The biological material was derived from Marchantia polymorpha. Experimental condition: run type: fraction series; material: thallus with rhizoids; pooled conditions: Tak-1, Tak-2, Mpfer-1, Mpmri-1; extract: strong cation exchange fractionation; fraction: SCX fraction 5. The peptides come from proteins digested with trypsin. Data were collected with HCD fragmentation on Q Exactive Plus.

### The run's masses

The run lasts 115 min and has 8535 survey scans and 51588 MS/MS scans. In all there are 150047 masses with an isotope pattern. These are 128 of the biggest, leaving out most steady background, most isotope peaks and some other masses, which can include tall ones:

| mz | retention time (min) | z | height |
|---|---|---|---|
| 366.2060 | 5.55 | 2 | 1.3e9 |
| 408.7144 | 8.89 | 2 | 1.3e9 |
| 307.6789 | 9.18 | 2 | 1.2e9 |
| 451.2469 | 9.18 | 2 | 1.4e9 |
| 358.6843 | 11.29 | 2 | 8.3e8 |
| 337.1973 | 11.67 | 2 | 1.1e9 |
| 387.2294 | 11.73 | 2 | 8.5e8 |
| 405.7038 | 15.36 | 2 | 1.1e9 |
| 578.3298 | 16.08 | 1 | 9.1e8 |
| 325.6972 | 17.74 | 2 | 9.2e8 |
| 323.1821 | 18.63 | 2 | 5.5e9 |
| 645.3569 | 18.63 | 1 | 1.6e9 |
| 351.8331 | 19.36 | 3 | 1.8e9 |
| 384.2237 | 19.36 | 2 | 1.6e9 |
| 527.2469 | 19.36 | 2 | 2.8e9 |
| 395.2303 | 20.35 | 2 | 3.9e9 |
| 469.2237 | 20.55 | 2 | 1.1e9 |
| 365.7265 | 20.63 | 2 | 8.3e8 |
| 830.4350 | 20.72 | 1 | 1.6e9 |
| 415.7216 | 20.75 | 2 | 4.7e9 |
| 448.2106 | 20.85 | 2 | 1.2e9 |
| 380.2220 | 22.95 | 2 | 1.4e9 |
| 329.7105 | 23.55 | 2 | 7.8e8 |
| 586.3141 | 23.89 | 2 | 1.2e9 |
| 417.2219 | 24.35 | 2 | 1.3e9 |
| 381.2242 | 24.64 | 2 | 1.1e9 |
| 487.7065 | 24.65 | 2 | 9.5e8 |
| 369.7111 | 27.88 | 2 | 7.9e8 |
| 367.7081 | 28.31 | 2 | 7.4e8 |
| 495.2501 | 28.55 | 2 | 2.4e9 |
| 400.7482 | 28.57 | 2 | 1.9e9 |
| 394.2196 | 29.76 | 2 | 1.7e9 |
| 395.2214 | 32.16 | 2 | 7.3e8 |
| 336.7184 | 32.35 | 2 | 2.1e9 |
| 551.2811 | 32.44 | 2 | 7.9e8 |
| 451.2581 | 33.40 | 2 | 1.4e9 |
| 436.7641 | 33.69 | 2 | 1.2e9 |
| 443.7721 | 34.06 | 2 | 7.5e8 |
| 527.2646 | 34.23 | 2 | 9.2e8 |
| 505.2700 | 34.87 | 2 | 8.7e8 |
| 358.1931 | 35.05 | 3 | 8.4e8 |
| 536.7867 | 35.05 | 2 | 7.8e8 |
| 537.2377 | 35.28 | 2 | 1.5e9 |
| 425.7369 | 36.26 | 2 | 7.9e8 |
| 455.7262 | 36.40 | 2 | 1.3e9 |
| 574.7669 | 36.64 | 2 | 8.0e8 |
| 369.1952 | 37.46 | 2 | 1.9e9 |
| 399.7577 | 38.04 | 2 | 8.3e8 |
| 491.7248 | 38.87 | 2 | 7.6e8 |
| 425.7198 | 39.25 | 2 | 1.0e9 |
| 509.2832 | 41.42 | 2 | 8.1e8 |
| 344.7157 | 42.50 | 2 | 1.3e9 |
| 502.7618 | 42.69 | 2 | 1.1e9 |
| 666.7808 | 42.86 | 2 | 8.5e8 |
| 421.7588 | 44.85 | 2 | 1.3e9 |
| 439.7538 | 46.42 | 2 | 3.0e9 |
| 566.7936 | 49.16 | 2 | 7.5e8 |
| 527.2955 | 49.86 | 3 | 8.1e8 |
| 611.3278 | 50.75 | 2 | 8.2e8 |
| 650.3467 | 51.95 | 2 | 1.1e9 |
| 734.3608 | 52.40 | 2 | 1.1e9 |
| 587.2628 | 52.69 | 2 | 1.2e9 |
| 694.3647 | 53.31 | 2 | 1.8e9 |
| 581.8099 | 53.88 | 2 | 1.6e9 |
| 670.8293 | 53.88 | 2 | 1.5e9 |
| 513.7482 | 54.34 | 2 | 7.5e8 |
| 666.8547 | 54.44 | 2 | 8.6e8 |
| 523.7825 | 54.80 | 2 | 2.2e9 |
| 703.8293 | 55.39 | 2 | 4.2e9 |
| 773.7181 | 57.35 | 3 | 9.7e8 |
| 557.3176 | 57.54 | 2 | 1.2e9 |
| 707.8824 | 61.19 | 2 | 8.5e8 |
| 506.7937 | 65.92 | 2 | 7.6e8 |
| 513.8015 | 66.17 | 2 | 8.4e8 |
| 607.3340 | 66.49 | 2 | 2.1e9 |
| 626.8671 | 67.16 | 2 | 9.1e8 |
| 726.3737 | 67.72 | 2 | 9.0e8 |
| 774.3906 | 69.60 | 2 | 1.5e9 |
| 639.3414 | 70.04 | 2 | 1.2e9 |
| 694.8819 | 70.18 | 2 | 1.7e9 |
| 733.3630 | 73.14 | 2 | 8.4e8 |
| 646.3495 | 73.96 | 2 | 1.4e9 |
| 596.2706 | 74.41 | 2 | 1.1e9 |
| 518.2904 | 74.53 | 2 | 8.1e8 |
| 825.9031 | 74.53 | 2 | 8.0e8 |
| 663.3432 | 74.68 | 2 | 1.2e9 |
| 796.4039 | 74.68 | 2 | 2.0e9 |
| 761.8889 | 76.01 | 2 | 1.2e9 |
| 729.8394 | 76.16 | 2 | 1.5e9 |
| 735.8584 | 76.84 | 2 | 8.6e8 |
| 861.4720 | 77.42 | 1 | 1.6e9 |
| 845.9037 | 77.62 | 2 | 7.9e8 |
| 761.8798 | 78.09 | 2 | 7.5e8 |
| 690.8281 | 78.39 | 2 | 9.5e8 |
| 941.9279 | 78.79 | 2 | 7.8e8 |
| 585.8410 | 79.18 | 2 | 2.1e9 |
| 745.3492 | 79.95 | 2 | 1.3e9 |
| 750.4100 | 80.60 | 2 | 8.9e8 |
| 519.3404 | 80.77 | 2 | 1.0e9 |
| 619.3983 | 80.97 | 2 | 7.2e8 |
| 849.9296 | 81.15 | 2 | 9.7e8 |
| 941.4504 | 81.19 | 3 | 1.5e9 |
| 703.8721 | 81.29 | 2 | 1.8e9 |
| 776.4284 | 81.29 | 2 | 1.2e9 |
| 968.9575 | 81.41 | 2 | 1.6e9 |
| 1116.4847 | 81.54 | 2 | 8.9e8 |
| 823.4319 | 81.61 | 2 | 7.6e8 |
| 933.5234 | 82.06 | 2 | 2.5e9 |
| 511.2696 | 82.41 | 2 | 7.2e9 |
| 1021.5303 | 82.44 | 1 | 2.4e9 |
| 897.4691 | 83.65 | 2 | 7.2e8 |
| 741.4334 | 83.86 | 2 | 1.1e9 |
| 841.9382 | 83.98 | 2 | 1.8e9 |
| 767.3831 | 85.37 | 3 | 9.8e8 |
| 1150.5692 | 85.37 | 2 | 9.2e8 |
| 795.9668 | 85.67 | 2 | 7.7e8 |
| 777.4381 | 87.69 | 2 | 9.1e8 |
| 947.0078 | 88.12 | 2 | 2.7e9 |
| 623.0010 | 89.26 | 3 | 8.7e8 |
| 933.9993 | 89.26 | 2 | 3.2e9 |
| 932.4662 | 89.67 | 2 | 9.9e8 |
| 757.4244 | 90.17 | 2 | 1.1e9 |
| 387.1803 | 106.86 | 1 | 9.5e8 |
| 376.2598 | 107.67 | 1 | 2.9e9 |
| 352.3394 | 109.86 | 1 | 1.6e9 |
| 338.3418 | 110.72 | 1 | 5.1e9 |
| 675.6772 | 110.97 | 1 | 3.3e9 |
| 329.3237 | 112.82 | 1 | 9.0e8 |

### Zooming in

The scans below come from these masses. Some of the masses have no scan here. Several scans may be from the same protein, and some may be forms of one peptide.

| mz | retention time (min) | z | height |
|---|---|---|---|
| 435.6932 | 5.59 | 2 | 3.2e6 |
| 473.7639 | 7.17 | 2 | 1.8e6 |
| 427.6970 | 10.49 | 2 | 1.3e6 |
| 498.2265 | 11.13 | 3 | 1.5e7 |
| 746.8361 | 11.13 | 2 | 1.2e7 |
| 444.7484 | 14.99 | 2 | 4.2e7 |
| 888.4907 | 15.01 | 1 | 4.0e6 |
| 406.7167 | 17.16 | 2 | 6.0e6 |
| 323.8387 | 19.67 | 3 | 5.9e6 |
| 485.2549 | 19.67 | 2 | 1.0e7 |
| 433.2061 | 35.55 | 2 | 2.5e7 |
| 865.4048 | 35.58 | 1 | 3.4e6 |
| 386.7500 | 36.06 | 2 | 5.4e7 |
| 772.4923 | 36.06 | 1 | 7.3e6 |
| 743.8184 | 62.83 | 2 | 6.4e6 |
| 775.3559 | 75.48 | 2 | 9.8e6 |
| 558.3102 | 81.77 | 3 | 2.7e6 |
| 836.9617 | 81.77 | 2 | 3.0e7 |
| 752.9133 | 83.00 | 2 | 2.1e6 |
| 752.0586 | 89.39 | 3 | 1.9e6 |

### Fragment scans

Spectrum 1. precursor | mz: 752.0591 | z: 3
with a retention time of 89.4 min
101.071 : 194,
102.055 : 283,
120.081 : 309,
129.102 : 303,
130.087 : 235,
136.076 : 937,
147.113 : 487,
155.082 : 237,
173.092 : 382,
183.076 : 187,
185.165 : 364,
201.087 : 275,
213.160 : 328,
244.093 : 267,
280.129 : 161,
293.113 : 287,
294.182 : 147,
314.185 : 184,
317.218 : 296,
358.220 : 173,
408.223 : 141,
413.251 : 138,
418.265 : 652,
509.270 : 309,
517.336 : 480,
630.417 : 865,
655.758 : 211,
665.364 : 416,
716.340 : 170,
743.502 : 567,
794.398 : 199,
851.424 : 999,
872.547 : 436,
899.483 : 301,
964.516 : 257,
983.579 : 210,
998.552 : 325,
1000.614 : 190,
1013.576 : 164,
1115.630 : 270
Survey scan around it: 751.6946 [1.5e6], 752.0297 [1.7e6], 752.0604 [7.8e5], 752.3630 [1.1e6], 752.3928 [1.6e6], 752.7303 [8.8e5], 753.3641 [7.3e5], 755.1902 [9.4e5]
Proposed sequence: LVVGSEGTGVVYELGEGVTNFK (almost certain)
Marked peaks: 102.055 E immonium; 120.081 F immonium; 129.102 y1-18; 130.087 y1-17; 136.076 Y immonium; 147.113 y1; 185.165 a2; 213.160 b2; 244.093 GEG internal; 293.113 YE internal; 294.182 y2; 408.223 y3; 509.270 y4; 665.364 y6; 794.398 y7; 851.424 y8; 899.483 b10; 964.516 y9; 998.552 b11

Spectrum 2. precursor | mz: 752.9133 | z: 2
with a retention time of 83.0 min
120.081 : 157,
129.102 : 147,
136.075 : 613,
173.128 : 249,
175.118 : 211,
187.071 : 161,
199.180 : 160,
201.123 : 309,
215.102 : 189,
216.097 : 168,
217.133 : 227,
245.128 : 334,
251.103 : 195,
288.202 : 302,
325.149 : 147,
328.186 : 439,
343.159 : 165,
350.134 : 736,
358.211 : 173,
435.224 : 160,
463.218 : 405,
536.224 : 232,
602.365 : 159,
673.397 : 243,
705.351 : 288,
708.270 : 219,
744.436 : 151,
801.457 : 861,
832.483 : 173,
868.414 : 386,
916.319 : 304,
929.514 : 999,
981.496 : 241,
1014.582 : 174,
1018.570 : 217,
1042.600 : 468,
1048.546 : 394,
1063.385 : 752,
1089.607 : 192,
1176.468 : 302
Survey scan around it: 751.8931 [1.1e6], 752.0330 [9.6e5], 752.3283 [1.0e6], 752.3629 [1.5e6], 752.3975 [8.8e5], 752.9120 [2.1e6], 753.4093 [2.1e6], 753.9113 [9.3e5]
Proposed sequence: GEYLIQGAAASVLGR (more likely than not) or GEYIIQGAAASVLGR (less likely)
The I/L forms fit the peaks equally well.
Marked peaks, assuming the first: 136.075 Y immonium; 175.118 y1; 187.071 b2; 350.134 b3; 435.224 a4; 463.218 b4; 602.365 y6; 673.397 y7; 744.436 y8; 801.457 y9; 929.514 y10; 1042.600 y11

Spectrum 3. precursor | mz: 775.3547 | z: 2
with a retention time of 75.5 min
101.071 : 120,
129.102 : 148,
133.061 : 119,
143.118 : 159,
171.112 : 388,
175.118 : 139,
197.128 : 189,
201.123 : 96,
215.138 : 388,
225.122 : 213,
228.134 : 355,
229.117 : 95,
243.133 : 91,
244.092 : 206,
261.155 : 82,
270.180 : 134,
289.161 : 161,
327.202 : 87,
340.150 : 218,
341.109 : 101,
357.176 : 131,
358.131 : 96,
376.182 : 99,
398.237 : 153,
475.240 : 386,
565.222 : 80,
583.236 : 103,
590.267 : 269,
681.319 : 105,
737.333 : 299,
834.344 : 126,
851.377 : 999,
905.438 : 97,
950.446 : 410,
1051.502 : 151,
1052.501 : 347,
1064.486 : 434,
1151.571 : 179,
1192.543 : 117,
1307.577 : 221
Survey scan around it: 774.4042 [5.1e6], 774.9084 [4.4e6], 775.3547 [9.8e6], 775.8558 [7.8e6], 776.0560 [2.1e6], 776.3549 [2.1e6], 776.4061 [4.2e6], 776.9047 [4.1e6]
Proposed sequence: ELDQNVNFDWNR (almost certain)
Marked peaks: 101.071 Q immonium; 175.118 y1; 201.123 LD-28 internal; 215.138 a2; 225.122 b2-18; 229.117 LD internal; 243.133 b2; 244.092 DQ internal; 289.161 y2; 340.150 b3-18; 357.176 LDQ internal; 475.240 y3; 583.236 b5-17; 590.267 y4; 681.319 b6-18; 737.333 y5; 834.344 y6-17; 851.377 y6; 950.446 y7; 1064.486 y8; 1192.543 y9; 1307.577 y10

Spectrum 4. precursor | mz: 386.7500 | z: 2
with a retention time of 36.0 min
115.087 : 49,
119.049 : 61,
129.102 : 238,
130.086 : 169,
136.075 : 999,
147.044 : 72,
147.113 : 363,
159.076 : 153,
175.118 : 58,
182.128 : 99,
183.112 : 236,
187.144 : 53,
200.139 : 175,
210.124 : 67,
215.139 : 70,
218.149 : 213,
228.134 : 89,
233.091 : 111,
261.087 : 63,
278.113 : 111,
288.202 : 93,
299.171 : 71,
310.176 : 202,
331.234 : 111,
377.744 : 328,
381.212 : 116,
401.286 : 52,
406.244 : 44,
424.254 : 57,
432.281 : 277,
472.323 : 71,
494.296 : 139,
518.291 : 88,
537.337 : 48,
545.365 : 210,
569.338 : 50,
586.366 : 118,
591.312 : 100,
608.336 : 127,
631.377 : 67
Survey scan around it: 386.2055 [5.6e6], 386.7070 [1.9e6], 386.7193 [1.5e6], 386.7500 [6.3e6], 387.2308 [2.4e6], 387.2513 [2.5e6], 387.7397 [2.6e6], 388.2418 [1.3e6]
Proposed sequence: QVITLAK (almost certain)
Marked peaks: 129.102 y1-18; 130.086 y1-17; 147.113 y1; 200.139 a2; 210.124 b2-18; 218.149 y2; 228.134 b2; 331.234 y3; 377.744 p-18^2; 424.254 b4-18; 432.281 y4; 537.337 b5-18; 545.365 y5

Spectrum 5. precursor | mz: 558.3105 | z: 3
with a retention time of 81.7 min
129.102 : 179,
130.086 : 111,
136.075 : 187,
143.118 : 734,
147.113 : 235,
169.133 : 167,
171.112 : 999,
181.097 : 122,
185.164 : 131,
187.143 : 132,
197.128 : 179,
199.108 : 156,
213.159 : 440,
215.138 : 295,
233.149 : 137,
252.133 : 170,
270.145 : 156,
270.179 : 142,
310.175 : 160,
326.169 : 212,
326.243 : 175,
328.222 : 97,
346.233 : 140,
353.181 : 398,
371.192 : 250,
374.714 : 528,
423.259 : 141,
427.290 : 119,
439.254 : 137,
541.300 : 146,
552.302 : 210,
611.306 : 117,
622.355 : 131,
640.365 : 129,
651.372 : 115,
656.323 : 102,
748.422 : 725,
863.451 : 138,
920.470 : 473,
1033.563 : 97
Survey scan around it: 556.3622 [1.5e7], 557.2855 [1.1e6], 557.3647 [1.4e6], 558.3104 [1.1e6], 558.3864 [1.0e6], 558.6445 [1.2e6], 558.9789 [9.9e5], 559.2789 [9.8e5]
Proposed sequence: AVVPTATIGDPVELYK (almost certain)
Marked peaks: 129.102 y1-18; 130.086 y1-17; 136.075 Y immonium; 143.118 a2; 147.113 y1; 169.133 VP-28 internal; 171.112 b2; 181.097 PT-18 internal; 187.143 TI-28 internal; 197.128 VP internal; 199.108 PT internal; 215.138 TI internal; 252.133 PTA-18 internal; 270.145 PTA internal; 270.179 b3; 310.175 y2; 326.169 PVE internal; 371.192 PTAT internal; 374.714 y6^2; 423.259 y3; 439.254 PVEL internal; 541.300 PTATIG internal; 552.302 y4; 622.355 b7-18; 640.365 b7; 651.372 y5; 748.422 y6; 863.451 y7; 920.470 y8; 1033.563 y9

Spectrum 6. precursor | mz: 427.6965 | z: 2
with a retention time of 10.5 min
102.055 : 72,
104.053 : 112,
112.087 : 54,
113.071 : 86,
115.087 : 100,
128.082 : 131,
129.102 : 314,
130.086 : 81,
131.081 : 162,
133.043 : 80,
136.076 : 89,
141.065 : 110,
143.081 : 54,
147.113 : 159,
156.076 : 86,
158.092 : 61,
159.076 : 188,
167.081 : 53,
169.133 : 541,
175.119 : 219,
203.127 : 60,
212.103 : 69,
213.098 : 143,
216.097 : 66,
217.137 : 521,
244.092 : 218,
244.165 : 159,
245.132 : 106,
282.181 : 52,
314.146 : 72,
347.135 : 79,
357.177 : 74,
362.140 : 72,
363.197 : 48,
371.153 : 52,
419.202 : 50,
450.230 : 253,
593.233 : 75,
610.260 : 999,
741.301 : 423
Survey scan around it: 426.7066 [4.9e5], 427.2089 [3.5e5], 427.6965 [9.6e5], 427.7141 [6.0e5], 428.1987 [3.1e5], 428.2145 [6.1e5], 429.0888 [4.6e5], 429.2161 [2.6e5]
Proposed sequence: IMC[+57.0215]STSR (almost certain)
Marked peaks: 104.053 M immonium; 112.087 R-17 immonium; 133.043 C(cam) immonium; 158.092 y1-17; 175.119 y1; 217.137 a2; 245.132 b2; 363.197 y3; 371.153 y6^2; 450.230 y4; 610.260 y5; 741.301 y6

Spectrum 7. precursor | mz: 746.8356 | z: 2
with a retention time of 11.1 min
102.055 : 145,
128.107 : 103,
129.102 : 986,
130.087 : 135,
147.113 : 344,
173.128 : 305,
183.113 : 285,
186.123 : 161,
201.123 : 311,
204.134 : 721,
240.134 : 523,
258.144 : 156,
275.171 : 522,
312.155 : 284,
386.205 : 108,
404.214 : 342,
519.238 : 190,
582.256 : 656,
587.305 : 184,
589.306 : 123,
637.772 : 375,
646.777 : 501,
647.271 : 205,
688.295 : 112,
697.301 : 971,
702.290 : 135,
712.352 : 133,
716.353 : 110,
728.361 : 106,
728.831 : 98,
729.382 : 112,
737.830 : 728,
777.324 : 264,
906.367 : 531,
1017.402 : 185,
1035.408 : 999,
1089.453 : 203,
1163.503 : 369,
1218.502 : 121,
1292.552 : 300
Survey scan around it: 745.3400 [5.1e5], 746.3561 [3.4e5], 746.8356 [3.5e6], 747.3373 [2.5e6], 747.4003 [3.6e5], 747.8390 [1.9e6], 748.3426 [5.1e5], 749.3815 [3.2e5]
Proposed sequence: VTEKEEEEDEAGK (almost certain)
Marked peaks: 102.055 E immonium; 129.102 y1-18; 130.087 y1-17; 147.113 y1; 173.128 a2; 183.113 b2-18; 186.123 y2-18; 201.123 b2; 204.134 y2; 258.144 y3-17; 275.171 y3; 312.155 b3-18; 386.205 y4-18; 404.214 y4; 519.238 y5; 582.256 y10^2; 587.305 b5; 637.772 y11-18^2; 646.777 y11^2; 688.295 y12-18^2; 697.301 y12^2; 737.830 p-18^2; 777.324 y7; 906.367 y8; 1017.402 y9-18; 1035.408 y9; 1089.453 b9; 1163.503 y10; 1218.502 b10; 1292.552 y11

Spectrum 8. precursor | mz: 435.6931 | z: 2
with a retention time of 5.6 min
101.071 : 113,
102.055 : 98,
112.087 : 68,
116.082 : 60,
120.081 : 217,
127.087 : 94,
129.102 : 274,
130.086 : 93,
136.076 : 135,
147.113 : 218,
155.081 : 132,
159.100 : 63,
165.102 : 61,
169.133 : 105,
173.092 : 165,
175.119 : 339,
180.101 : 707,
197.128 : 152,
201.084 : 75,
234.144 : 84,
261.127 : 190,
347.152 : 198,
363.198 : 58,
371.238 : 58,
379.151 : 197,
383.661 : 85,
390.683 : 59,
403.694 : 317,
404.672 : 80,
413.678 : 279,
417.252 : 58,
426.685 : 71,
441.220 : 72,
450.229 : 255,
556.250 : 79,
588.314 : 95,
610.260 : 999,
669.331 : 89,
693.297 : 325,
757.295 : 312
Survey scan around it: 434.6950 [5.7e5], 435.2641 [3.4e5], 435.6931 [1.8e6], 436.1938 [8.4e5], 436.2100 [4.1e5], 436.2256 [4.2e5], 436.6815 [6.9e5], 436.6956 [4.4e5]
Against scan 6, this peptide measures about 15.99 Da heavier. The peaks in common include that scan's y1, y3, y4 and y5. Moved by the same mass, divided by the ion's charge: scan 6's b2 to 261.127, y6 to 757.295, y6^2 to 379.151.
Proposed sequence: IM[+15.9949]C[+57.0215]STSR (almost certain)
Marked peaks: 112.087 R-17 immonium; 175.119 y1; 197.128 b2-64; 261.127 b2; 347.152 y6-64^2; 363.198 y3; 379.151 y6^2; 403.694 p-64^2; 426.685 p-18^2; 450.229 y4; 610.260 y5; 693.297 y6-64; 757.295 y6

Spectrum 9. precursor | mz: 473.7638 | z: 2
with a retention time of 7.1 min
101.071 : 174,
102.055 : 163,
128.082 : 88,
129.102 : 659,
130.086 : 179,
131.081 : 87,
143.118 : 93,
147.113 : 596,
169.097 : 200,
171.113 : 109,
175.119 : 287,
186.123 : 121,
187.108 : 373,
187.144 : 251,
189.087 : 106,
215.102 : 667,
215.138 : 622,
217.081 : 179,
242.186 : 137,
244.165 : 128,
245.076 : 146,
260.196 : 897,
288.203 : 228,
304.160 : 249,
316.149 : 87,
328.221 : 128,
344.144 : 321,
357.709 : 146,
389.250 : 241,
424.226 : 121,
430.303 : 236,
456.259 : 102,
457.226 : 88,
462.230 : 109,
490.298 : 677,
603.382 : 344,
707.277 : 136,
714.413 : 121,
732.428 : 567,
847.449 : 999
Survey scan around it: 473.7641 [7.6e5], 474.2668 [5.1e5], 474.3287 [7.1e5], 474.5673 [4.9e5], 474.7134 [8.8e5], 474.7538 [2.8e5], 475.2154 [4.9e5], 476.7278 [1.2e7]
Proposed sequence: VDEITGGKK (almost certain)
Marked peaks: 102.055 E immonium; 129.102 y1-18; 130.086 y1-17; 147.113 y1; 186.123 GK internal; 187.108 a2; 187.144 IT-28 internal; 215.102 b2; 215.138 IT internal; 217.081 DE-28 internal; 245.076 DE internal; 316.149 a3; 344.144 b3; 357.709 y7-18^2; 389.250 y4; 424.226 y8^2; 457.226 b4; 490.298 y5; 603.382 y6; 714.413 y7-18; 732.428 y7; 847.449 y8

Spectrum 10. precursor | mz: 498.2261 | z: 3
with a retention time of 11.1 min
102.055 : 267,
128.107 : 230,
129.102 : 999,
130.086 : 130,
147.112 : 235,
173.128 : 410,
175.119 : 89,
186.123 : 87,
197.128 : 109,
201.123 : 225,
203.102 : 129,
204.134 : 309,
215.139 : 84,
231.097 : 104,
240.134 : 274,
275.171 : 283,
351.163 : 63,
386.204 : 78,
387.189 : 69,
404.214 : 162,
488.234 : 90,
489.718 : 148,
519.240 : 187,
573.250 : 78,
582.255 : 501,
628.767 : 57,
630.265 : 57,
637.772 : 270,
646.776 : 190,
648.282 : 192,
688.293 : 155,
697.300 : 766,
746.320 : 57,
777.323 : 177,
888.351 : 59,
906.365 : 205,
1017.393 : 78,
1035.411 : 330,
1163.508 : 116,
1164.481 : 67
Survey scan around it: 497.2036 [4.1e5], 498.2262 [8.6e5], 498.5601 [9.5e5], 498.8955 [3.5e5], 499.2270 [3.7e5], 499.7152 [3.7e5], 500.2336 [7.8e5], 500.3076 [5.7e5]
Same neutral mass as scan 7, at another charge and at about the same time. Shared peaks include that scan's y5, y7, y8, y9, y10, y10^2, y11^2 and y12^2.
Proposed sequence: VTEKEEEEDEAGK (almost certain)
Marked peaks: 102.055 E immonium; 129.102 y1-18; 130.086 y1-17; 147.112 y1; 173.128 a2; 186.123 y2-18; 201.123 b2; 203.102 TE-28 internal; 204.134 y2; 231.097 TE internal; 275.171 y3; 386.204 y4-18; 387.189 y4-17; 404.214 y4; 488.234 TEKE internal; 519.240 y5; 573.250 y10-18^2; 582.255 y10^2; 630.265 y6-18; 637.772 y11-18^2; 646.776 y11^2; 648.282 y6; 688.293 y12-18^2; 697.300 y12^2; 777.323 y7; 888.351 y8-18; 906.365 y8; 1017.393 y9-18; 1035.411 y9; 1163.508 y10

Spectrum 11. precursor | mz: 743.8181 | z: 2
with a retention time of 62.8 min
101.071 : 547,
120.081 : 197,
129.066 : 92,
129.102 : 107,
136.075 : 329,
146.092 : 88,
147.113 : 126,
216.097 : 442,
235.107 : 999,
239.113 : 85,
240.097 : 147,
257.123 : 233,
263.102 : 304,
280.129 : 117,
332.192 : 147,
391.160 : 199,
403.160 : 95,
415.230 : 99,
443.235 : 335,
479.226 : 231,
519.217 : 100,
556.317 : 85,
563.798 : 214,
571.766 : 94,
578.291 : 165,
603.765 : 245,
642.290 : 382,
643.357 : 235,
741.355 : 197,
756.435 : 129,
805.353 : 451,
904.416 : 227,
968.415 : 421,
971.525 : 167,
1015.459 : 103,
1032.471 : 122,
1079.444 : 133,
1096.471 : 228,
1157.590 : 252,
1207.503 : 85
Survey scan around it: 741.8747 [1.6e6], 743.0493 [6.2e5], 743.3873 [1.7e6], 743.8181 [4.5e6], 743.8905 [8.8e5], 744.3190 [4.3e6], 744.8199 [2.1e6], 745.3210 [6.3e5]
Proposed sequence: DFQQYYYM[+15.9949]NAK (almost certain)
Marked peaks: 101.071 Q immonium; 120.081 F immonium; 129.102 y1-18; 136.075 Y immonium; 147.113 y1; 235.107 a2; 257.123 QQ internal; 263.102 b2; 332.192 y3; 391.160 b3; 415.230 y4-64; 479.226 y4; 519.217 b4; 578.291 y5-64; 642.290 y5; 741.355 y6-64; 805.353 y6; 904.416 y7-64; 968.415 y7; 1032.471 y8-64; 1079.444 y8-17; 1096.471 y8; 1207.503 y9-17

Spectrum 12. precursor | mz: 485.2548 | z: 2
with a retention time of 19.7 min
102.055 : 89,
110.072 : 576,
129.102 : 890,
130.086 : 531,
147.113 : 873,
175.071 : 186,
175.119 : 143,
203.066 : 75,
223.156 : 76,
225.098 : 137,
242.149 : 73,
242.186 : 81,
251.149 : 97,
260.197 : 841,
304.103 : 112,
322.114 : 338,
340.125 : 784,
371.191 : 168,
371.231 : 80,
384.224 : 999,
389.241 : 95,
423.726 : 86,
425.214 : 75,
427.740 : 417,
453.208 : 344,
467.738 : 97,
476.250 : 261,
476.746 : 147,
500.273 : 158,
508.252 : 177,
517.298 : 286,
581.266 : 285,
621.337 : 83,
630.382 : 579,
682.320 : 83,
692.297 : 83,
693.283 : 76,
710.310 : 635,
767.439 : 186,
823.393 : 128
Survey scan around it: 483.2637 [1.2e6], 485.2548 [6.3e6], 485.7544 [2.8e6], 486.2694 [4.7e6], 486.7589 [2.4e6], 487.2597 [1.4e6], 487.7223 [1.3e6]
Proposed sequence: DSHIQELK (almost certain)
Marked peaks: 102.055 E immonium; 110.072 H immonium; 129.102 y1-18; 130.086 y1-17; 147.113 y1; 175.071 a2; 203.066 b2; 223.156 HI-28 internal; 225.098 SH internal; 242.149 IQ internal; 242.186 y2-18; 251.149 HI internal; 260.197 y2; 322.114 b3-18; 340.125 b3; 371.191 IQE internal; 371.231 y3-18; 384.224 y6^2; 389.241 y3; 425.214 a4; 427.740 y7^2; 453.208 b4; 476.250 p-18^2; 500.273 y4-17; 508.252 HIQE internal; 517.298 y4; 581.266 b5; 630.382 y5; 682.320 a6; 692.297 b6-18; 693.283 b6-17; 710.310 b6; 767.439 y6; 823.393 b7

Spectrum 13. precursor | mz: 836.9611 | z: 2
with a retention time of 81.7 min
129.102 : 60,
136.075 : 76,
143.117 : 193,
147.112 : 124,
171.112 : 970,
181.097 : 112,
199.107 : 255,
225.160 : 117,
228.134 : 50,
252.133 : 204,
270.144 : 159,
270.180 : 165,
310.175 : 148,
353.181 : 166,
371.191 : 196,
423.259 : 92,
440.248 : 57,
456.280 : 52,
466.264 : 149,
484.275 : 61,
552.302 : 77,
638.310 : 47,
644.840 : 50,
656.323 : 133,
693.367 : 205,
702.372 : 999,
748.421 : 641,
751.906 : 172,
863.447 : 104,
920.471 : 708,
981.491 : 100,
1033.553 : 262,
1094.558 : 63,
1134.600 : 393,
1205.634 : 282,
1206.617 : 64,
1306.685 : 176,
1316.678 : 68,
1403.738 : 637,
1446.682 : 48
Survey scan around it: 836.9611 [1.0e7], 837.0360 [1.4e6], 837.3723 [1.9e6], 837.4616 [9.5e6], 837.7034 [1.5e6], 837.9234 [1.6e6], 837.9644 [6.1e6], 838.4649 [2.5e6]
Same neutral mass as scan 5, at another charge and at about the same time. Recurring here: scan 5's y1, y2, y3, y4, y6, y7, y8 and y9.
Proposed sequence: AVVPTATIGDPVELYK (almost certain)
Marked peaks: 129.102 y1-18; 136.075 Y immonium; 143.117 a2; 147.112 y1; 171.112 b2; 181.097 PT-18 internal; 199.107 PT internal; 252.133 PTA-18 internal; 270.144 PTA internal; 270.180 b3; 310.175 y2; 371.191 PTAT internal; 423.259 y3; 484.275 PTATI internal; 552.302 y4; 644.840 y12-18^2; 693.367 y13-18^2; 702.372 y13^2; 748.421 y6; 751.906 y14^2; 863.447 y7; 920.471 y8; 1033.553 y9; 1134.600 y10; 1205.634 y11; 1306.685 y12; 1403.738 y13

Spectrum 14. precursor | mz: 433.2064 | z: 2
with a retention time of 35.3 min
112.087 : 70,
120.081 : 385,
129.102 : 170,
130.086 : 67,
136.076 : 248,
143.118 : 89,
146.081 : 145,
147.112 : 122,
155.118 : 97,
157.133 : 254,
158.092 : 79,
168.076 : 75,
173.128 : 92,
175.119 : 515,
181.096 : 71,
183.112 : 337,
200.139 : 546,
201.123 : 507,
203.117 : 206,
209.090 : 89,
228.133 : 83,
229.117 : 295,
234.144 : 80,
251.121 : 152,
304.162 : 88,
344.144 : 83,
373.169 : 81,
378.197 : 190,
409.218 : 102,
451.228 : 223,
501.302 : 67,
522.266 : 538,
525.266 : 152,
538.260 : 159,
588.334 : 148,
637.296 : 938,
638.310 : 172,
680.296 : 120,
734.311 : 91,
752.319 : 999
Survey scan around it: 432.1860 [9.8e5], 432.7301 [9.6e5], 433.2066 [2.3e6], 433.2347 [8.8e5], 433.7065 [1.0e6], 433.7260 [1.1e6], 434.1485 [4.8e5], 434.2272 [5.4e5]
Proposed sequence: LDDAFER (almost certain)
Marked peaks: 112.087 R-17 immonium; 120.081 F immonium; 158.092 y1-17; 175.119 y1; 201.123 a2; 229.117 b2; 304.162 y2; 344.144 b3; 451.228 y3; 522.266 y4; 637.296 y5; 734.311 y6-18; 752.319 y6

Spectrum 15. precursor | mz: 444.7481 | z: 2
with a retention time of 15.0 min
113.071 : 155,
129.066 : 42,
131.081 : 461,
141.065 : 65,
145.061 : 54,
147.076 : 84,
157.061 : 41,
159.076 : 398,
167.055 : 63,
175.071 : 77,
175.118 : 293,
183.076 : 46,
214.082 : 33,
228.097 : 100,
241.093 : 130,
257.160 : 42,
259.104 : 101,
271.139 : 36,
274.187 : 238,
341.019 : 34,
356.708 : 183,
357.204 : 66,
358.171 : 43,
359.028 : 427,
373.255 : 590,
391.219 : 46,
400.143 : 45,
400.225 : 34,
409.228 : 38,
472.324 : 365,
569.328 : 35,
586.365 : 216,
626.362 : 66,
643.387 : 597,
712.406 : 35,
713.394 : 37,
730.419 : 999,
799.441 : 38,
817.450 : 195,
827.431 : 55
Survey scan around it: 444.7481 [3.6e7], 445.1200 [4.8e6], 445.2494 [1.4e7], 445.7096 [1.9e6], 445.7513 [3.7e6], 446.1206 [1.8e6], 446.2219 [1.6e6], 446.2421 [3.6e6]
Proposed sequence: ASSGNVVVR (almost certain)
Marked peaks: 131.081 a2; 141.065 b2-18; 145.061 SG internal; 147.076 SS-28 internal; 157.061 SS-18 internal; 159.076 b2; 175.071 SS internal; 175.118 y1; 228.097 b3-18; 241.093 SGN-18 internal; 257.160 y2-17; 259.104 SGN internal; 271.139 GNV internal; 274.187 y2; 356.708 y7-18^2; 358.171 SGNV internal; 373.255 y3; 400.143 b5-17; 400.225 y8-18^2; 409.228 y8^2; 472.324 y4; 586.365 y5; 626.362 y6-17; 643.387 y6; 712.406 y7-18; 713.394 y7-17; 730.419 y7; 799.441 y8-18; 817.450 y8

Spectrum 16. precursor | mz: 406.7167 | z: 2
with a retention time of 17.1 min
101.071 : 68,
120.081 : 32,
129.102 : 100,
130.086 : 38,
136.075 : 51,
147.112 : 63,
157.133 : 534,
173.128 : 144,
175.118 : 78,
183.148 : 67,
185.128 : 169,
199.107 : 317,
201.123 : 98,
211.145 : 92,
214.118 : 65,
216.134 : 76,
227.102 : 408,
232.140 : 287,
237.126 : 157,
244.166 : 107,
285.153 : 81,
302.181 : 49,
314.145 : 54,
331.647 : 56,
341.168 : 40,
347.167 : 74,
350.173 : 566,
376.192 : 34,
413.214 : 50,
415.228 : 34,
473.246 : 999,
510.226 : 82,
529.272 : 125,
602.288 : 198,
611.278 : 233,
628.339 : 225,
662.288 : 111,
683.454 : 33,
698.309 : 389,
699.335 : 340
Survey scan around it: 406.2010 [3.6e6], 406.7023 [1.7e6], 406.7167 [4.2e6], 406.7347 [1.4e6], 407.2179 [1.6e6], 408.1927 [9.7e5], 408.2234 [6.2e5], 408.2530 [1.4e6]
Proposed sequence: IPEPSNR (almost certain)
Marked peaks: 175.118 y1; 183.148 a2; 211.145 b2; 237.126 y4^2; 341.168 y6-18^2; 350.173 y6^2; 376.192 y3; 473.246 y4; 602.288 y5; 699.335 y6

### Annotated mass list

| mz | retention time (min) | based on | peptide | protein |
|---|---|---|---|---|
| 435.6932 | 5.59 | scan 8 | IM[+15.9949]C[+57.0215]STSR | Ubiquitin carboxyl-terminal hydrolase (A0A176VP45) |
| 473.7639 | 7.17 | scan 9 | VDEITGGKK | Enoyl reductase (ER) domain-containing protein (A0A176VPZ6) |
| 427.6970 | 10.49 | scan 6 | IMC[+57.0215]STSR | Ubiquitin carboxyl-terminal hydrolase (A0A176VP45) |
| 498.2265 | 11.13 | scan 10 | VTEKEEEEDEAGK | Ubiquitin carboxyl-terminal hydrolase (A0A176VP45) |
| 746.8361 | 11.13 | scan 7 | VTEKEEEEDEAGK | Ubiquitin carboxyl-terminal hydrolase (A0A176VP45) |
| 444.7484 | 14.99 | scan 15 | ASSGNVVVR | Enoyl reductase (ER) domain-containing protein (A0A176VPZ6) |
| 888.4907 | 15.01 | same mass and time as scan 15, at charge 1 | ASSGNVVVR | Enoyl reductase (ER) domain-containing protein (A0A176VPZ6) |
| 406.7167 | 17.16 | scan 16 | IPEPSNR | Ubiquitin carboxyl-terminal hydrolase (A0A176VP45) |
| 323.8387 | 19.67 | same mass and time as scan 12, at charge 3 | DSHIQELK | Enoyl reductase (ER) domain-containing protein (A0A176VPZ6) |
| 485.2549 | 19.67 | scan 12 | DSHIQELK | Enoyl reductase (ER) domain-containing protein (A0A176VPZ6) |
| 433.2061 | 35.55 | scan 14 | LDDAFER | Ubiquitin carboxyl-terminal hydrolase (A0A176VP45) |
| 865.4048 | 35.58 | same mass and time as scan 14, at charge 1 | LDDAFER | Ubiquitin carboxyl-terminal hydrolase (A0A176VP45) |
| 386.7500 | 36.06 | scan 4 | QVITLAK | Enoyl reductase (ER) domain-containing protein (A0A176VPZ6) |
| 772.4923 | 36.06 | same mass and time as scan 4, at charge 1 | QVITLAK | Enoyl reductase (ER) domain-containing protein (A0A176VPZ6) |
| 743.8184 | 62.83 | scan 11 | DFQQYYYM[+15.9949]NAK | Ubiquitin carboxyl-terminal hydrolase (A0A176VP45) |
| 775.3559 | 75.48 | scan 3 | ELDQNVNFDWNR | Ubiquitin carboxyl-terminal hydrolase (A0A176VP45) |
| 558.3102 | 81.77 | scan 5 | AVVPTATIGDPVELYK | Enoyl reductase (ER) domain-containing protein (A0A176VPZ6) |
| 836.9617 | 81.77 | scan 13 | AVVPTATIGDPVELYK | Enoyl reductase (ER) domain-containing protein (A0A176VPZ6) |
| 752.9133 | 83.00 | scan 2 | GEYLIQGAAASVLGR (I or L uncertain) | Enoyl reductase (ER) domain-containing protein (A0A176VPZ6) |
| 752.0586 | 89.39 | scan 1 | LVVGSEGTGVVYELGEGVTNFK | Enoyl reductase (ER) domain-containing protein (A0A176VPZ6) |

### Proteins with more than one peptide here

- Scans 1, 2, 4, 5, 9, 12, 13 and 15: 7 peptides of Enoyl reductase (ER) domain-containing protein (AXG93_4321s1030, A0A176VPZ6). These scans cover residues 117-132, 141-149, 176-197, 263-284, 297-304 and 323-331 of its 448 residues.
- Scans 3, 6, 7, 8, 10, 11, 14 and 16: 6 peptides of Ubiquitin carboxyl-terminal hydrolase (AXG93_2381s1230, A0A176VP45). These scans cover residues 19-25, 286-297, 337-354, 386-398 and 463-469 of its 816 residues.